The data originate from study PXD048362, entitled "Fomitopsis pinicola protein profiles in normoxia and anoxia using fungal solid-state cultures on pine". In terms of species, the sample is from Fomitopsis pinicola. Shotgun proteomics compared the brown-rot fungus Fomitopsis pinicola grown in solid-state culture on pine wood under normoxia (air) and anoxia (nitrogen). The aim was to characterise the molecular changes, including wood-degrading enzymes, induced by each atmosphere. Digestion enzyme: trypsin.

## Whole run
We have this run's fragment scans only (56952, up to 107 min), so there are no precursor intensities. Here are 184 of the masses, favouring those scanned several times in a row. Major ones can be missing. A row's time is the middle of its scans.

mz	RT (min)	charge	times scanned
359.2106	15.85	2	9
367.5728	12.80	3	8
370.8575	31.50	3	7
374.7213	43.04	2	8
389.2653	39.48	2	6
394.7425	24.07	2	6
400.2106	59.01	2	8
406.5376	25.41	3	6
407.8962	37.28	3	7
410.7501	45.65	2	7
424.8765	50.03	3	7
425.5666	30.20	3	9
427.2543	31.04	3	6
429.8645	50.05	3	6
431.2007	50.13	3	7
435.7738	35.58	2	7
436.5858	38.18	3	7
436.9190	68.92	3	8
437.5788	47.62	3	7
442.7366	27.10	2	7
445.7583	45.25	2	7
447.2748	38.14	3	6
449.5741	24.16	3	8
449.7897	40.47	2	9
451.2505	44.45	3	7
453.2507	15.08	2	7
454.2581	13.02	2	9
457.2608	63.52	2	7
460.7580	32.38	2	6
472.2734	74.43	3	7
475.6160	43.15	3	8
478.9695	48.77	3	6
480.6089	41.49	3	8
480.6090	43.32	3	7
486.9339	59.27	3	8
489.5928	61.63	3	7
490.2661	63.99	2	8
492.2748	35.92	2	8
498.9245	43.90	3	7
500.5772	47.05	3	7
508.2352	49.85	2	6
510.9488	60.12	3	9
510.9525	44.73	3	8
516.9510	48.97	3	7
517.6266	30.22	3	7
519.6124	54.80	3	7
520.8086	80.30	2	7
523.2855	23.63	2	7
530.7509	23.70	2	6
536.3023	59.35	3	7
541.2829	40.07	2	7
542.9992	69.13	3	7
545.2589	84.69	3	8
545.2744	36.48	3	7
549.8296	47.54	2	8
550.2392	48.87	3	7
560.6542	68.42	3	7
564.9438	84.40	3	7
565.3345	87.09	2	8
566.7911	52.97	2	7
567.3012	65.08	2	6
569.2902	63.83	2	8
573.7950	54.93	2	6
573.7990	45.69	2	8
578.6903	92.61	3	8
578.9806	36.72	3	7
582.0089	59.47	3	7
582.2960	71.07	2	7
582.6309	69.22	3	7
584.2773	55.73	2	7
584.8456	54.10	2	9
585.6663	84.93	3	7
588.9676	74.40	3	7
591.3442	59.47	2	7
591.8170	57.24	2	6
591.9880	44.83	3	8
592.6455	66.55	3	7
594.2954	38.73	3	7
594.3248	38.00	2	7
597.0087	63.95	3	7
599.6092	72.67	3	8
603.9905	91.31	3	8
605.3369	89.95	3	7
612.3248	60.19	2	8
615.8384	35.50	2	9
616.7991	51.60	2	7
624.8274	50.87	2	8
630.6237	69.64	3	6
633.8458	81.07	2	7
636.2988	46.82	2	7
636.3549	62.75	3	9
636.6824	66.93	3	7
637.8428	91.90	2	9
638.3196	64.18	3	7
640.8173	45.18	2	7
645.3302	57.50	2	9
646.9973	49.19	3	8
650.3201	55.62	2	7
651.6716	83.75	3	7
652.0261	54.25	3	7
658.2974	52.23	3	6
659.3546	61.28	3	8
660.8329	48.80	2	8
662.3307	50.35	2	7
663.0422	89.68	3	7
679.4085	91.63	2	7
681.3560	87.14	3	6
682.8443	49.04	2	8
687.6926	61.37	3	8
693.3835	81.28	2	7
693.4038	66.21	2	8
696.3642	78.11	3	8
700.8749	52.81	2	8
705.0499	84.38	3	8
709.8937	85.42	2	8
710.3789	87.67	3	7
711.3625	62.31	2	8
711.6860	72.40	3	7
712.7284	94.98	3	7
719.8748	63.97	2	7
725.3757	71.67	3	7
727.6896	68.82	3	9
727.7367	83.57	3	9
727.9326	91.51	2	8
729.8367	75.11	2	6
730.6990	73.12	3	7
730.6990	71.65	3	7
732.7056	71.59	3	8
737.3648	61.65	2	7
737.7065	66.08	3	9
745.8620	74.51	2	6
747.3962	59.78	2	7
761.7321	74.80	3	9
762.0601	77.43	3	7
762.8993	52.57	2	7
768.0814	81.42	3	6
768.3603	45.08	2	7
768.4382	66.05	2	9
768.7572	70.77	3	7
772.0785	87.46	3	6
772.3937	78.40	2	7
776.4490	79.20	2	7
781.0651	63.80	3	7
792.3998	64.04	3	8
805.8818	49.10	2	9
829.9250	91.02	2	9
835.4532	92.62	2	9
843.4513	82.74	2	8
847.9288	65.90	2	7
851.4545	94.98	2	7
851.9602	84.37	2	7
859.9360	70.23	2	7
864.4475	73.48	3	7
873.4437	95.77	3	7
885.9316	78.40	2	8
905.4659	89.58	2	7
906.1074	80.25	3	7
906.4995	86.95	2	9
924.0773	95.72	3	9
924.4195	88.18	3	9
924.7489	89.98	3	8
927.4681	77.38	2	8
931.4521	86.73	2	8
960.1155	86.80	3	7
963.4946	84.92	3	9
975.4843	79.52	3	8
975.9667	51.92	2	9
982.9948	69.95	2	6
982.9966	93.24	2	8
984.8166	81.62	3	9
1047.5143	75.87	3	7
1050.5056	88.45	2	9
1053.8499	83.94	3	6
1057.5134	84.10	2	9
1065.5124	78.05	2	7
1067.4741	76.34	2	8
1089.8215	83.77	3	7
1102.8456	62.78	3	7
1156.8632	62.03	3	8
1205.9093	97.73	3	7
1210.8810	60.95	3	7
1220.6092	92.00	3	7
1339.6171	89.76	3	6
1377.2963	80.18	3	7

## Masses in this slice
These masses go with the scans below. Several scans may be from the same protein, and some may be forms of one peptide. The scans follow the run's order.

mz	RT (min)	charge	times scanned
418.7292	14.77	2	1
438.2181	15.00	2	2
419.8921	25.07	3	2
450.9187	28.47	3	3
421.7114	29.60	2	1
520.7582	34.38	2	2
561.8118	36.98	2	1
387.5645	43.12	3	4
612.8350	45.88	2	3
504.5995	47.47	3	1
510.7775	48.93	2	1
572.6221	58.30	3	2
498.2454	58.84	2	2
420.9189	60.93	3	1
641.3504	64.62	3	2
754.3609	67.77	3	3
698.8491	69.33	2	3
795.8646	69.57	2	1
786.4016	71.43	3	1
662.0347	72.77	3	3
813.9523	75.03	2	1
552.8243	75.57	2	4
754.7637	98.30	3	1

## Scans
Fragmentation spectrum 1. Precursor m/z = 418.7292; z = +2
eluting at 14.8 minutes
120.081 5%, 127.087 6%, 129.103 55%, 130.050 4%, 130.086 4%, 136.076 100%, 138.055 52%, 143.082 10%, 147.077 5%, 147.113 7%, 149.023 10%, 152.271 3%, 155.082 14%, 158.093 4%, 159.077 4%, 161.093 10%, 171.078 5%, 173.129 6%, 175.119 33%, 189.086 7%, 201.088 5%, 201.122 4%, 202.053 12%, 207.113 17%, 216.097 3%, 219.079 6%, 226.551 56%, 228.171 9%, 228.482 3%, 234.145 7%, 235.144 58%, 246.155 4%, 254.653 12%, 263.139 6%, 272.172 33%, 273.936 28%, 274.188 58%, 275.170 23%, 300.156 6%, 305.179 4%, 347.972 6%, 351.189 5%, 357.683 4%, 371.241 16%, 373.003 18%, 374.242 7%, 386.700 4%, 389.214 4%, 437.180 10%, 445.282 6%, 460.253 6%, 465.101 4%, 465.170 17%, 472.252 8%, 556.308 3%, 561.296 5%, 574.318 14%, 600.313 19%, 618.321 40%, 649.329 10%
Peptide call: YVEAVKQ (confidence 95%)
Source protein: Superoxide dismutase (FOMPIDRAFT_1024765, S8E4G4, Fomitopsis schrenkii)
Peak annotations: y1-NH3 = 130.05, immonium Y = 136.08, y1 = 147.08, a2 = 235.14, b2 = 263.14, y2 = 275.17, internal VEA = 300.16, y3 = 374.24, y4 = 445.28, y5-H2O = 556.31, y5 = 574.32

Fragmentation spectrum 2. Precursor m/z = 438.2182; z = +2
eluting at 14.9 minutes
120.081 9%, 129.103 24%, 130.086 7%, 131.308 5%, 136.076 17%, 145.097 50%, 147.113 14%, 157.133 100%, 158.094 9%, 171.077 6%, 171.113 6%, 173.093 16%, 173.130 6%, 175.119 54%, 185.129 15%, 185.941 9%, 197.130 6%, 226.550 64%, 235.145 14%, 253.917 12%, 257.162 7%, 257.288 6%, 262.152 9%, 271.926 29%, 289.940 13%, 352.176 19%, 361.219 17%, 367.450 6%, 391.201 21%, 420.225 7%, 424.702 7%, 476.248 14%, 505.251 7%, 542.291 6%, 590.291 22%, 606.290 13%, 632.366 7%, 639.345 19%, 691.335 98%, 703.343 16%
Peptide call: TAPTNPM(+15.99)K (confidence 99%)
Source protein: 60S ribosomal protein L11 (FOMPIDRAFT_1159520, S8FXH3, Fomitopsis schrenkii)
Peak annotations: y1-H2O = 129.10, y1-NH3 = 130.09, a2 = 145.10, y1 = 147.11, b2 = 173.09, y6^2 = 352.18, y3 = 391.20, y5-CH4SO = 542.29, y5 = 606.29, y6-CH4SO = 639.35, y6 = 703.34
Probably mixed in: AITNDVSR (2+, m/z 438.23): y1 = 175.12, b2 = 185.13, y2 = 262.15, y3 = 361.22, y4 = 476.25, y5 = 590.29, y6 = 691.34

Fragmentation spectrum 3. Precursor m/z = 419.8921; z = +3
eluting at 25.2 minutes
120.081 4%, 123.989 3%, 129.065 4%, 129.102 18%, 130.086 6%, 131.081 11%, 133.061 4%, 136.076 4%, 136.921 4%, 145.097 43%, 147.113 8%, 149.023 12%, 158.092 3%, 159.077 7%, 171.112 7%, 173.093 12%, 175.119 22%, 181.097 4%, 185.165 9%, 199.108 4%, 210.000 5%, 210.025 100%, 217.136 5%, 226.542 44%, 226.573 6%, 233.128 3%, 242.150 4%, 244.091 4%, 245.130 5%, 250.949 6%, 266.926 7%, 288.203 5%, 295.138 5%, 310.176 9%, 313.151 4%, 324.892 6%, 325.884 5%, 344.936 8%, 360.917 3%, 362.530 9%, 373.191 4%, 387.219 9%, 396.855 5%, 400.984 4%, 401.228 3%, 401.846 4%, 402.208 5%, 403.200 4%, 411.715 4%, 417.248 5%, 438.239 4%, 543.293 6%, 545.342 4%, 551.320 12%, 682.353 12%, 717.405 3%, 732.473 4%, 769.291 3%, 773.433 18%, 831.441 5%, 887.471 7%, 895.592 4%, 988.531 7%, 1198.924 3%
Relative to scan 2, the neutral mass is about 382.23 Da heavier. The peaks in common include scan 2's b2. Shifted by that mass, divided by the ion's charge: scan 2's y3 to 773.43 (y6 here), y5 to 988.53 (y8 here), y6^2 to 543.29 (y9^2 here).
Peptide call: TAPTNPMKELR (confidence 99%)
Source protein: 60S ribosomal protein L11 (FOMPIDRAFT_1159520, S8FXH3, Fomitopsis schrenkii)
Peak annotations: a2 = 145.10, y1-NH3 = 158.09, b2 = 173.09, y1 = 175.12, a3 = 242.15, y2 = 288.20, internal PTN-H2O = 295.14, internal PTN = 313.15, y9^3 = 362.53, y6^2 = 387.22, y3 = 417.25, y9^2 = 543.29, y4 = 545.34, y6 = 773.43, y7 = 887.47, y8 = 988.53

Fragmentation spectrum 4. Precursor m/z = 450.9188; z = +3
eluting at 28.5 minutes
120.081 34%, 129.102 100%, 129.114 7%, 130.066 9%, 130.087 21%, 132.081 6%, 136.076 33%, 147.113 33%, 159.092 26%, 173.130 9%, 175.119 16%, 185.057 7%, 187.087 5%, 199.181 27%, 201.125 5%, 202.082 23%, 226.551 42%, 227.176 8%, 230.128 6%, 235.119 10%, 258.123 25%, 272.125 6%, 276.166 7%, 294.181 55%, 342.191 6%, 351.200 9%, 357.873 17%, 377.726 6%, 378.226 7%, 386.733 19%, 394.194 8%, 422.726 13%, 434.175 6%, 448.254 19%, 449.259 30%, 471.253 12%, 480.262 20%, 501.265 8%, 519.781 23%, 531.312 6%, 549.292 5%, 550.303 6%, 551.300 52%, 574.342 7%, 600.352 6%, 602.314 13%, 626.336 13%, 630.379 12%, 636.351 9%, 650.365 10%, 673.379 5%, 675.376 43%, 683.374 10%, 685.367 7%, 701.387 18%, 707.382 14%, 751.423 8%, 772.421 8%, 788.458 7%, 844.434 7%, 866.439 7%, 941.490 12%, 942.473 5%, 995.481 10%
Peptide call: VKKEDTVAWFK (confidence 99%)
Source protein: 60S ribosomal protein L11 (FOMPIDRAFT_1159520, S8FXH3, Fomitopsis schrenkii)
Peak annotations: immonium F = 120.08, y1-H2O = 129.10, y1-NH3 = 130.09, y1 = 147.11, immonium W = 159.09, y2 = 294.18, b6-H2O^2 = 342.19, b6^2 = 351.20, y3 = 480.26, internal KKED = 501.27, y4 = 551.30, y10^2 = 626.34, y5 = 650.37, b6-H2O = 683.37, b6 = 701.39, y6 = 751.42, y7 = 866.44, y8 = 995.48

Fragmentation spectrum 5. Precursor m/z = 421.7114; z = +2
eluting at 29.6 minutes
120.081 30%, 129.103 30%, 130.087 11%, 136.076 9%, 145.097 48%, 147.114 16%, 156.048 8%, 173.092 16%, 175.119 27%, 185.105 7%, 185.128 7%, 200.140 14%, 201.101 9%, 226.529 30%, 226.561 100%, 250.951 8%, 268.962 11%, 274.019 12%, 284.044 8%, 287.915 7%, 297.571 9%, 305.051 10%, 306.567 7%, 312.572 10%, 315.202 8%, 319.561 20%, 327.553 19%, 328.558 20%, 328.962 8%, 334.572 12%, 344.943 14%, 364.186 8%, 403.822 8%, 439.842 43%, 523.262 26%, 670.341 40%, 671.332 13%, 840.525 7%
Peptide call: TAFNSFR (confidence 80%) / other (confidence 20%)
Source protein: Glycosyltransferase family 24 protein (FOMPIDRAFT_100935, S8DZ58, Fomitopsis schrenkii), if the peptide is right
Peak annotations: immonium F = 120.08, a2 = 145.10, b2 = 173.09, y1 = 175.12, y4 = 523.26, y5 = 670.34

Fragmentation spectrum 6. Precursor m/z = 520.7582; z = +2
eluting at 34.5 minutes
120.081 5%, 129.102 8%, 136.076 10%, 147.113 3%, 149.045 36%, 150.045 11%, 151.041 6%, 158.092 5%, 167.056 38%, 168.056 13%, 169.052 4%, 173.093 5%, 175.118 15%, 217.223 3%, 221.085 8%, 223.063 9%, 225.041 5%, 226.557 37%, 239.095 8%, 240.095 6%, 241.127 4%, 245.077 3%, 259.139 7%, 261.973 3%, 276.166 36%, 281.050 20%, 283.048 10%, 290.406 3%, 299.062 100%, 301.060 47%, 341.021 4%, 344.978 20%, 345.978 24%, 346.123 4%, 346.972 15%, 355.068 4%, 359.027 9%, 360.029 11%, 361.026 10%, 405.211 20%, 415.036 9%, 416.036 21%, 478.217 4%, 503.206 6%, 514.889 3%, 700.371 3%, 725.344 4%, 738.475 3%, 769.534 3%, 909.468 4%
Peptide call: no reliable match

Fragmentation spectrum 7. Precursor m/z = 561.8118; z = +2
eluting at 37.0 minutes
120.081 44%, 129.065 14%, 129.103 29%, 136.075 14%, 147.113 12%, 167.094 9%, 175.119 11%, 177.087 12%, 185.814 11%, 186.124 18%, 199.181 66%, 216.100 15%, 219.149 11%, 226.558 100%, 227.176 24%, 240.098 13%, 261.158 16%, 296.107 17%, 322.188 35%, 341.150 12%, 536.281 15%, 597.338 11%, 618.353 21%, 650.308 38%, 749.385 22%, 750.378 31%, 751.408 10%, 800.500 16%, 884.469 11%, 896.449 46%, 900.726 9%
Peptide call: IIFVSSGSANK (confidence 99%)
Source protein: NAD-binding protein (FOMPIDRAFT_160263, S8EKD1, Fomitopsis schrenkii)
Peak annotations: immonium F = 120.08, y1-H2O = 129.10, y1 = 147.11, a2 = 199.18, internal GSA = 216.10, b2 = 227.18, y2 = 261.16, y7 = 650.31, y8 = 749.39, y9 = 896.45

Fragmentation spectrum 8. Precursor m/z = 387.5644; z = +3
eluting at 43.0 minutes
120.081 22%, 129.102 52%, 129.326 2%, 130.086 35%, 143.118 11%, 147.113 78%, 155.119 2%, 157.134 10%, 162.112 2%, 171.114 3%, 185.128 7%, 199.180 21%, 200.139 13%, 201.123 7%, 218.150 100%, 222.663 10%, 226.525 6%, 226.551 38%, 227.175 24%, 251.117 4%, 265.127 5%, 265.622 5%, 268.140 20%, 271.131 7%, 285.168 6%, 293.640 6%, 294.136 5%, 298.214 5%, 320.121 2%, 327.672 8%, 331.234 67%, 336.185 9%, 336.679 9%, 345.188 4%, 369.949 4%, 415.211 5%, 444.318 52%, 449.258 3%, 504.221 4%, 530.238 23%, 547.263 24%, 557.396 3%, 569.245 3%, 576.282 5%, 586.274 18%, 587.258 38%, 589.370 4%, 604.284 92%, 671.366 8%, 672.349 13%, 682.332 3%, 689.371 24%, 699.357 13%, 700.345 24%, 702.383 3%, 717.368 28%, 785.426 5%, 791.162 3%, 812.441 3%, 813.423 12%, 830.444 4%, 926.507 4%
Peptide call: QRFDGIILAK (confidence 99%)
Source protein: 60S ribosomal protein L11 (FOMPIDRAFT_1159520, S8FXH3, Fomitopsis schrenkii)
Peak annotations: immonium F = 120.08, y1-H2O = 129.10, y1-NH3 = 130.09, internal GI-CO = 143.12, y1 = 147.11, internal LA-CO = 157.13, internal GI = 171.11, internal LA = 185.13, internal II-CO = 199.18, y2-H2O = 200.14, y2-NH3 = 201.12, y2 = 218.15, y4^2 = 222.66, internal II = 227.18, b4-H2O^2 = 265.13, b4-NH3^2 = 265.62, b2-NH3 = 268.14, b2 = 285.17, b5-H2O^2 = 293.64, b5-NH3^2 = 294.14, internal ILA = 298.21, y3 = 331.23, b3-NH3 = 415.21, y4 = 444.32, b4-NH3 = 530.24, b4 = 547.26, b5-H2O = 586.27, b5-NH3 = 587.26, b5 = 604.28, a6 = 689.37, b6-H2O = 699.36, b6-NH3 = 700.35, b6 = 717.37, b7-H2O = 812.44, b7-NH3 = 813.42, b8-NH3 = 926.51

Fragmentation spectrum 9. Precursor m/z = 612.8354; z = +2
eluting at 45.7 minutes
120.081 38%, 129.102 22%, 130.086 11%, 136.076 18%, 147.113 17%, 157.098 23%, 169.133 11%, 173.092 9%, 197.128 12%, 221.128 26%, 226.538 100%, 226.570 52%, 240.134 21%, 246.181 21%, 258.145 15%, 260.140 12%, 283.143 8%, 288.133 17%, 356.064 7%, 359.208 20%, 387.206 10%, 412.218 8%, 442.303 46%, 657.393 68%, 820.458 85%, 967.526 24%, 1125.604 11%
Peptide call: VGTFYGGTPVVK (confidence 99%)
Source protein: ATP-dependent RNA helicase SUB2 (FOMPIDRAFT_160980, S8E4A4, Fomitopsis schrenkii)
Peak annotations: immonium F = 120.08, a2 = 129.10, y1-NH3 = 130.09, immonium Y = 136.08, y1 = 147.11, b2 = 157.10, internal PV-CO = 169.13, internal PV = 197.13, b3-H2O = 240.13, y2 = 246.18, b3 = 258.15, b4-H2O = 387.21, y4 = 442.30, y7 = 657.39, y8 = 820.46, y9 = 967.53, y11 = 1125.60

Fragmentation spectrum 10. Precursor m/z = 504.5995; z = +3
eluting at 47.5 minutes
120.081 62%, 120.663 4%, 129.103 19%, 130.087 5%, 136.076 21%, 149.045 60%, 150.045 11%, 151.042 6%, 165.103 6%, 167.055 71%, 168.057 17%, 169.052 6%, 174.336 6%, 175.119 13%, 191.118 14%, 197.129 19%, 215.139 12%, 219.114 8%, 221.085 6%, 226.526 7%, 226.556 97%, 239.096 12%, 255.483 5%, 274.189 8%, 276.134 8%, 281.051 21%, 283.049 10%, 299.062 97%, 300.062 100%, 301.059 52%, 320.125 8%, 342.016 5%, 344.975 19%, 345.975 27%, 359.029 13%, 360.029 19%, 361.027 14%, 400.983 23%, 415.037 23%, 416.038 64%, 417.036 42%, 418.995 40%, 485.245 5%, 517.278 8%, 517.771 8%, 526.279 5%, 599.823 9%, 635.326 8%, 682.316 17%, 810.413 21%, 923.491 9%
Peptide call: ELAFQIKNEYTR (confidence 99%)
Source protein: ATP-dependent RNA helicase SUB2 (FOMPIDRAFT_160980, S8E4A4, Fomitopsis schrenkii)
Peak annotations: immonium F = 120.08, immonium Y = 136.08, y1 = 175.12, a2 = 215.14, y8-H2O^2 = 517.28, y8-NH3^2 = 517.77, y8^2 = 526.28, y9^2 = 599.82, y10^2 = 635.33, y5 = 682.32, y6 = 810.41, y7 = 923.49

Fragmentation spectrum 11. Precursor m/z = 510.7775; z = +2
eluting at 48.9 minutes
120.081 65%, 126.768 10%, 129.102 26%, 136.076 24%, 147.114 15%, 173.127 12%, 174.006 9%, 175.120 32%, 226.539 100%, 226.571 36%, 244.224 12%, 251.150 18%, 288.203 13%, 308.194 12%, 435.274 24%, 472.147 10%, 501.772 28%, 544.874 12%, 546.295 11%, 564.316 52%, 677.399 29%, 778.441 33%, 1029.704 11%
Peptide call: QNTLEFIR (confidence 99%)
Source protein: Glycosyltransferase family 24 protein (FOMPIDRAFT_100935, S8DZ58, Fomitopsis schrenkii)
Peak annotations: immonium F = 120.08, y1 = 175.12, y2 = 288.20, y3 = 435.27, precursor-H2O^2 = 501.77, y4-H2O = 546.30, y4 = 564.32, y5 = 677.40, y6 = 778.44

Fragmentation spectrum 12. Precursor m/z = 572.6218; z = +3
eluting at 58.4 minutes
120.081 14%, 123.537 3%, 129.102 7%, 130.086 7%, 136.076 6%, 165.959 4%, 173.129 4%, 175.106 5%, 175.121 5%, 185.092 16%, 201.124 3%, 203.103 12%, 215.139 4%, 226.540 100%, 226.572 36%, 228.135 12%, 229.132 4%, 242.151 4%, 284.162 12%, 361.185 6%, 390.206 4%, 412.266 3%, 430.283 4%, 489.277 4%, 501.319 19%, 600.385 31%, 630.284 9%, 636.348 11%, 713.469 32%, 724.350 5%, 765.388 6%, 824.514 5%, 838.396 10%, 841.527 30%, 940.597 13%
Peptide call: YREFGANLEFVTNR (confidence 90%)
Source protein: eRF1/Pelota-like N-terminal domain-containing protein (FOMPIDRAFT_1023889, S8FP44, Fomitopsis schrenkii)
Peak annotations: immonium F = 120.08, immonium Y = 136.08, y1 = 175.12, y3 = 390.21, y4 = 489.28, y5 = 636.35, b6 = 724.35, y6 = 765.39, b7 = 838.40
Probably mixed in: TTVQLVAAIAR (2+, m/z 571.85): b2 = 203.10, y5 = 501.32, y6 = 600.39, y7 = 713.47, y8 = 841.53, y9 = 940.60

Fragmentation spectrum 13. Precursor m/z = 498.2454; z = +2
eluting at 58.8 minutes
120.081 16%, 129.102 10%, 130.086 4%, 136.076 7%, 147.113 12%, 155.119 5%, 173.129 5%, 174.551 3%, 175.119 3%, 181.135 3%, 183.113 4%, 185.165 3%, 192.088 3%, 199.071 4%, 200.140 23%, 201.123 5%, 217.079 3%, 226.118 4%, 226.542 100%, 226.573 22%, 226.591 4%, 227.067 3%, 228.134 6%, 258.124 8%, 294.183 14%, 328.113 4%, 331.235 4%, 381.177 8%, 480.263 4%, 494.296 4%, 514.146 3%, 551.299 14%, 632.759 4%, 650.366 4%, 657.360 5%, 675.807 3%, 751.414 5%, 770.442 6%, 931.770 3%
Compared with scan 4, this peptide measures about 355.26 Da lighter. The peaks in common include that scan's y1, y2, y3, y4, y5 and y6.
Peptide call: EDTVAWFK (confidence 99%)
Source protein: 60S ribosomal protein L11 (FOMPIDRAFT_1159520, S8FXH3, Fomitopsis schrenkii)
Peak annotations: immonium F = 120.08, y1-H2O = 129.10, y1-NH3 = 130.09, y1 = 147.11, a2 = 217.08, b2-H2O = 227.07, y2 = 294.18, b3-H2O = 328.11, y3 = 480.26, y4 = 551.30, y5 = 650.37, y6 = 751.41

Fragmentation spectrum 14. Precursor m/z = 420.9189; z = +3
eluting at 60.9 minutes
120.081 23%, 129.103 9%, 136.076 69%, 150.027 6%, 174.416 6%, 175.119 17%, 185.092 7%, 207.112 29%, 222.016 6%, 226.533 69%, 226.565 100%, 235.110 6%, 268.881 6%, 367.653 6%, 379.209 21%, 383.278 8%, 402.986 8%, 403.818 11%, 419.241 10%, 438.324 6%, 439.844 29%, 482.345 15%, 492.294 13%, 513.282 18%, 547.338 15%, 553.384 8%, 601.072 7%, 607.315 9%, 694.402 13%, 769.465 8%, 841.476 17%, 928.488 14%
Peptide call: RILVATDIFGR (confidence 99%)
Source protein: ATP-dependent RNA helicase SUB2 (FOMPIDRAFT_160980, S8E4A4, Fomitopsis schrenkii)
Peak annotations: immonium F = 120.08, y1 = 175.12, y3 = 379.21, b3 = 383.28, b4 = 482.35, y4 = 492.29, b5 = 553.38, y5 = 607.32, b7 = 769.47
Probably mixed in: YAPSFFKFPR (3+, m/z 420.56): y3 = 419.24, y4 = 547.34, y5 = 694.40, y6 = 841.48

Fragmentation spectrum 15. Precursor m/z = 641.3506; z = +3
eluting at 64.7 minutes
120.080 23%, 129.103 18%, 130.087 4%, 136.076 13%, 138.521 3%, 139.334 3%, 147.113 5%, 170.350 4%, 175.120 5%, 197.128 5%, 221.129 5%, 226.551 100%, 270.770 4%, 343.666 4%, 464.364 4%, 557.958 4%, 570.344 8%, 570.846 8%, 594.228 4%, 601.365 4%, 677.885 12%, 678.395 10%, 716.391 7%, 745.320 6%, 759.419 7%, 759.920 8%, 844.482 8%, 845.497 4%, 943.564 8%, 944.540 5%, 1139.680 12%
Relative to scan 9, this peptide measures about 697.37 Da heavier. Shifted by that mass: that scan's y1 to 844.48 (y7 here), y2 to 943.56 (y8 here), y4 to 1139.68 (y10 here).
Peptide call: VGTFYGGTPVVKDAELLR (confidence 90%)
Source protein: ATP-dependent RNA helicase SUB2 (FOMPIDRAFT_160980, S8E4A4, Fomitopsis schrenkii)
Peak annotations: immonium F = 120.08, a2 = 129.10, immonium Y = 136.08, y1 = 175.12, y10^2 = 570.34, y10^2 iso1 = 570.85, y5 = 601.37, y13^2 = 677.89, y6 = 716.39, y14^2 = 759.42, y14^2 iso1 = 759.92, y7 = 844.48, y8 = 943.56, y10 = 1139.68

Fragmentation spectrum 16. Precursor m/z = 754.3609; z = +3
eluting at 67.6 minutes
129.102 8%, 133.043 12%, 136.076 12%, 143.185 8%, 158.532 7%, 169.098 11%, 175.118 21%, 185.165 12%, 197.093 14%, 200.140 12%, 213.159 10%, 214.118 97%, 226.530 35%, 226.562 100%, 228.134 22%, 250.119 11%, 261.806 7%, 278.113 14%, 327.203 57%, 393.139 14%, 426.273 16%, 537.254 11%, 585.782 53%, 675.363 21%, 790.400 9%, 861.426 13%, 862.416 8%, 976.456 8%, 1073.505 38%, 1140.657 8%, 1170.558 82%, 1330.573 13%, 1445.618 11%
Peptide call: VNIVINYDC(+57.02)PPDADSYLHR (confidence 99%)
Source protein: ATP-dependent RNA helicase SUB2 (FOMPIDRAFT_160980, S8E4A4, Fomitopsis schrenkii)
Peak annotations: immonium C(cam) = 133.04, immonium Y = 136.08, y1 = 175.12, internal IV-CO = 185.17, b2-NH3 = 197.09, internal NI-CO = 200.14, internal IV = 213.16, b2 = 214.12, internal NI = 228.13, internal NY-CO = 250.12, internal NY = 278.11, b3 = 327.20, internal NYD = 393.14, b4 = 426.27, y9^2 = 537.25, y10^2 = 585.78, y5 = 675.36, y7 = 861.43, y8 = 976.46, y9 = 1073.51, y10 = 1170.56, y11 = 1330.57, y12 = 1445.62

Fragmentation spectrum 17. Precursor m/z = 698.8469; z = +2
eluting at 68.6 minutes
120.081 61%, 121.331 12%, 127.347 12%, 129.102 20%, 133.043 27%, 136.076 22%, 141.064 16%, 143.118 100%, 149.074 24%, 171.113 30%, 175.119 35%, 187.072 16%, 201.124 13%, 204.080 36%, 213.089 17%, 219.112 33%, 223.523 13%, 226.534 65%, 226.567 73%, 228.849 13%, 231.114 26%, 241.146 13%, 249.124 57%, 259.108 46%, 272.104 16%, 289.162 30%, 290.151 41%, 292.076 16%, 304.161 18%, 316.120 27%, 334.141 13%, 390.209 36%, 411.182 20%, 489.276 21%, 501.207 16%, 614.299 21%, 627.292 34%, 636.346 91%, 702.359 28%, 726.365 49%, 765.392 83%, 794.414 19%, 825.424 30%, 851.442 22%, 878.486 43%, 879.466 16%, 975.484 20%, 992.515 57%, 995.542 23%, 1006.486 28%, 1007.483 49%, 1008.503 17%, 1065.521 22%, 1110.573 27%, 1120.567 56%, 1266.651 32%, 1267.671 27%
Against scan 12, this peptide measures about 319.16 Da lighter. Recurring here: that scan's y1, y3, y4, y5 and y6.
Peptide call: EFGANLEFVTNR (confidence 99%)
Source protein: eRF1/Pelota-like N-terminal domain-containing protein (FOMPIDRAFT_1023889, S8FP44, Fomitopsis schrenkii)
Peak annotations: immonium F = 120.08, y1 = 175.12, internal VT = 201.12, a2 = 249.12, b2-H2O = 259.11, y2 = 289.16, b3 = 334.14, y3 = 390.21, y4 = 489.28, b5-H2O = 501.21, b6-H2O = 614.30, y5 = 636.35, y6 = 765.39, y7 = 878.49, y8-NH3 = 975.48, y8 = 992.52, b9 = 1007.48, y10 = 1120.57

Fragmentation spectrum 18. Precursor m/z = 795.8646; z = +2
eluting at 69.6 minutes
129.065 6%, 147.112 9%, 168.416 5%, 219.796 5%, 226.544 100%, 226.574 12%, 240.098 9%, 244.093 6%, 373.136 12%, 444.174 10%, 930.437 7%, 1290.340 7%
Peptide call: (+42.01)-SQDAAEQNIQMWK (confidence 90%)
Source protein: eRF1/Pelota-like N-terminal domain-containing protein (FOMPIDRAFT_1023889, S8FP44, Fomitopsis schrenkii)
Peak annotations: y1 = 147.11, b2-H2O = 240.10, b3 = 373.14, b4 = 444.17, y7-NH3 = 930.44

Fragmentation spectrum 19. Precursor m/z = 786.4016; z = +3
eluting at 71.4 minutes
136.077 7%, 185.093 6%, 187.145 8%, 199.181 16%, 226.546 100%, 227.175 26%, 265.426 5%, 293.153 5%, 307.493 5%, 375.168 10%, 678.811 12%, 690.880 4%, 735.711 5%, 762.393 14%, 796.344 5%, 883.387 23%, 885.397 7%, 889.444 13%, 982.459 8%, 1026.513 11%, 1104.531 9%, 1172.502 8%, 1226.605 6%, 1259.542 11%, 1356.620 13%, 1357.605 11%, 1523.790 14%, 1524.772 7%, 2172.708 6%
Peptide call: LLVSC(+57.02)NFPSISIHSGLAQEER (confidence 90%)
Source protein: ATP-dependent RNA helicase SUB2 (FOMPIDRAFT_160980, S8E4A4, Fomitopsis schrenkii)
Peak annotations: a2 = 199.18, b2 = 227.18, y14^2 = 762.39, y8 = 889.44, y9 = 1026.51, y11 = 1226.61, y14 = 1523.79

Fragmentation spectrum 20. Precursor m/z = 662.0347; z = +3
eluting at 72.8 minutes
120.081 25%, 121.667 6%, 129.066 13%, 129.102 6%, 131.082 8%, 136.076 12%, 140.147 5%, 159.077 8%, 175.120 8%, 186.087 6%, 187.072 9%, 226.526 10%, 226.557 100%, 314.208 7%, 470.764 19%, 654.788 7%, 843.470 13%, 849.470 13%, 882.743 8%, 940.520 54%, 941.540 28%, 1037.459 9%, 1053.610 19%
Peptide call: GAGTSMISLIIPPKDQISR (confidence 90%)
Source protein: eRF1/Pelota-like N-terminal domain-containing protein (FOMPIDRAFT_1023889, S8FP44, Fomitopsis schrenkii)
Peak annotations: b2 = 129.07, y1 = 175.12, b3 = 186.09, internal ISL = 314.21, y8^2 = 470.76, y7 = 843.47, y8 = 940.52, y9 = 1053.61

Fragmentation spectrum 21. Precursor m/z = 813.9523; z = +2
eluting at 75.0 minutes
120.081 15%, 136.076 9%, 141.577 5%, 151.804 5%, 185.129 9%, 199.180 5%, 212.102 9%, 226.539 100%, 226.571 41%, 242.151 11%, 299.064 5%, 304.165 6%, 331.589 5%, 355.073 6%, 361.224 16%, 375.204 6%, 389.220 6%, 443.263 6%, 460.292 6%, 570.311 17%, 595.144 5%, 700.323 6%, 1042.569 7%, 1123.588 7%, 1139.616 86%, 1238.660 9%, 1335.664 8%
Peptide call: ALGFVPGEQGLLVNGR (confidence 90%)
Source protein: Glycosyltransferase family 24 protein (FOMPIDRAFT_100935, S8DZ58, Fomitopsis schrenkii)
Peak annotations: immonium F = 120.08, b2 = 185.13, b3 = 242.15, internal GFV = 304.17, a4 = 361.22, b4 = 389.22, y11^2 = 570.31, y10 = 1042.57, y11 = 1139.62

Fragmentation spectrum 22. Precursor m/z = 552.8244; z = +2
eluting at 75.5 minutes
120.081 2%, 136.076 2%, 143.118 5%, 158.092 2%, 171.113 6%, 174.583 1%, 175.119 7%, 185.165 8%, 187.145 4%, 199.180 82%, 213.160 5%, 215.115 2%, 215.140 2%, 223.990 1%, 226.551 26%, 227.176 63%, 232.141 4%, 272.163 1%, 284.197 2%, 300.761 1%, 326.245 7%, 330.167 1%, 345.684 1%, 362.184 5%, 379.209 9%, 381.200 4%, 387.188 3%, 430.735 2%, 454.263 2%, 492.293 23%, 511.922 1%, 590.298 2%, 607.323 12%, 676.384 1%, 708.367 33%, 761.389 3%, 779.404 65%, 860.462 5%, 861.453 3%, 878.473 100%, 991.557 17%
Compared with scan 14, the neutral mass is about 156.10 Da lighter. The peaks in common include scan 14's y1, y3, y4 and y5. Moved by the same mass: scan 14's b3 to 227.18 (b2 here), b4 to 326.25 (b3 here).
Peptide call: ILVATDIFGR (confidence 99%)
Source protein: ATP-dependent RNA helicase SUB2 (FOMPIDRAFT_160980, S8E4A4, Fomitopsis schrenkii)
Peak annotations: immonium F = 120.08, internal VA-CO = 143.12, y1-NH3 = 158.09, internal VA = 171.11, y1 = 175.12, internal LV-CO = 185.17, a2 = 199.18, internal LV = 213.16, y2-NH3 = 215.12, b2 = 227.18, y2 = 232.14, internal VAT = 272.16, internal LVA = 284.20, b3 = 326.25, internal TDI = 330.17, y6-H2O^2 = 345.68, y3-NH3 = 362.18, y3 = 379.21, y7-H2O^2 = 381.20, internal VATD = 387.19, y8-H2O^2 = 430.74, y4 = 492.29, y5-NH3 = 590.30, y5 = 607.32, y6 = 708.37, y7-H2O = 761.39, y7 = 779.40, y8-H2O = 860.46, y8-NH3 = 861.45, y8 = 878.47, y9 = 991.56

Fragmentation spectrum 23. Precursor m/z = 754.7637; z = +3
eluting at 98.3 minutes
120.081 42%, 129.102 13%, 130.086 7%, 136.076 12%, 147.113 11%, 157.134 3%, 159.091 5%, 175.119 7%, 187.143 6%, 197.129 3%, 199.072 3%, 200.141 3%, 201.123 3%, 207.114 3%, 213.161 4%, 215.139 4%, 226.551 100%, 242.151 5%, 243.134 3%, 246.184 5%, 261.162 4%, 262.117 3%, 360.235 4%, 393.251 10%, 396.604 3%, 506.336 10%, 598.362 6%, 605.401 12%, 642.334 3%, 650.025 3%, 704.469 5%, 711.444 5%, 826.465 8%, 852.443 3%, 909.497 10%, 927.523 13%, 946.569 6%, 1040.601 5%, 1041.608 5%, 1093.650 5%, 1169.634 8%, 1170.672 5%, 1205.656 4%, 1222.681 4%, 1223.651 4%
Peptide call: KLNELLDTLEFNQVVIFVK (confidence 99%)
Source protein: ATP-dependent RNA helicase SUB2 (FOMPIDRAFT_160980, S8E4A4, Fomitopsis schrenkii)
Peak annotations: immonium F = 120.08, y1-H2O = 129.10, y1-NH3 = 130.09, y1 = 147.11, internal TL-CO = 187.14, y3^2 = 197.13, internal VI = 213.16, internal TL = 215.14, internal EL = 243.13, y2 = 246.18, internal IF = 261.16, y3 = 393.25, y4 = 506.34, b5 = 598.36, y5 = 605.40, y6 = 704.47, b6 = 711.44, b7 = 826.47, b8-H2O = 909.50, b8 = 927.52, y8 = 946.57, b9 = 1040.60, b9 iso1 = 1041.61, y9 = 1093.65, b10 = 1169.63, y10-NH3 = 1205.66, y10 = 1222.68

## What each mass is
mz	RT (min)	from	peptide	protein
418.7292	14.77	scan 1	YVEAVKQ	Superoxide dismutase (S8E4G4)
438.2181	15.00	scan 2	TAPTNPM(+15.99)K	60S ribosomal protein L11 (S8FXH3)
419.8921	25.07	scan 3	TAPTNPMKELR	60S ribosomal protein L11 (S8FXH3)
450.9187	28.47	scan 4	VKKEDTVAWFK	60S ribosomal protein L11 (S8FXH3)
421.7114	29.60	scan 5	TAFNSFR (uncertain)	Glycosyltransferase family 24 protein (S8DZ58), if the peptide is right
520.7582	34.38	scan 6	no label	-
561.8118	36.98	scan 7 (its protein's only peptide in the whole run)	IIFVSSGSANK	NAD-binding protein (S8EKD1) (rests on one peptide)
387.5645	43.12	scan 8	QRFDGIILAK	60S ribosomal protein L11 (S8FXH3)
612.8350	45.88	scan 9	VGTFYGGTPVVK	ATP-dependent RNA helicase SUB2 (S8E4A4)
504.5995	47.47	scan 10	ELAFQIKNEYTR	ATP-dependent RNA helicase SUB2 (S8E4A4)
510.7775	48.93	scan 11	QNTLEFIR	Glycosyltransferase family 24 protein (S8DZ58)
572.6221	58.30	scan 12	YREFGANLEFVTNR	eRF1/Pelota-like N-terminal domain-containing protein (S8FP44)
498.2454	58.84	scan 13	EDTVAWFK	60S ribosomal protein L11 (S8FXH3)
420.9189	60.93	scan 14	RILVATDIFGR	ATP-dependent RNA helicase SUB2 (S8E4A4)
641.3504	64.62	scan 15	VGTFYGGTPVVKDAELLR	ATP-dependent RNA helicase SUB2 (S8E4A4)
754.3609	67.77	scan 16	VNIVINYDC(+57.02)PPDADSYLHR	ATP-dependent RNA helicase SUB2 (S8E4A4)
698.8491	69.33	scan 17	EFGANLEFVTNR	eRF1/Pelota-like N-terminal domain-containing protein (S8FP44)
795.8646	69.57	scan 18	(+42.01)-SQDAAEQNIQMWK	eRF1/Pelota-like N-terminal domain-containing protein (S8FP44)
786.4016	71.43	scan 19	LLVSC(+57.02)NFPSISIHSGLAQEER	ATP-dependent RNA helicase SUB2 (S8E4A4)
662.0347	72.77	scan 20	GAGTSMISLIIPPKDQISR	eRF1/Pelota-like N-terminal domain-containing protein (S8FP44)
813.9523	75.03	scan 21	ALGFVPGEQGLLVNGR	Glycosyltransferase family 24 protein (S8DZ58)
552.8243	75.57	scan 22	ILVATDIFGR	ATP-dependent RNA helicase SUB2 (S8E4A4)
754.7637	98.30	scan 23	KLNELLDTLEFNQVVIFVK	ATP-dependent RNA helicase SUB2 (S8E4A4)

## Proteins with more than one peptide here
- Scans 2, 3, 4, 8 and 13: 5 peptides of 60S ribosomal protein L11 (FOMPIDRAFT_1159520, S8FXH3, Fomitopsis schrenkii). These scans cover residues 6-16 and 157-177 of its 177 residues.
- Scans 9, 10, 14, 15, 16, 19, 22 and 23: 8 peptides of ATP-dependent RNA helicase SUB2 (FOMPIDRAFT_160980, S8E4A4, Fomitopsis schrenkii). These scans cover residues 136-147, 157-174, 291-309, 320-340, 353-363 and 370-388 of its 440 residues.
- Scans 11 and 21: 2 peptides of Glycosyltransferase family 24 protein (FOMPIDRAFT_100935, S8DZ58, Fomitopsis schrenkii). These scans cover residues 558-565 and 874-889 of its 1599 residues. Scan 5 may belong here too.
- Scans 12, 17, 18 and 20: 4 peptides of eRF1/Pelota-like N-terminal domain-containing protein (FOMPIDRAFT_1023889, S8FP44, Fomitopsis schrenkii). These scans cover residues 2-14, 27-45 and 380-393 of its 438 residues.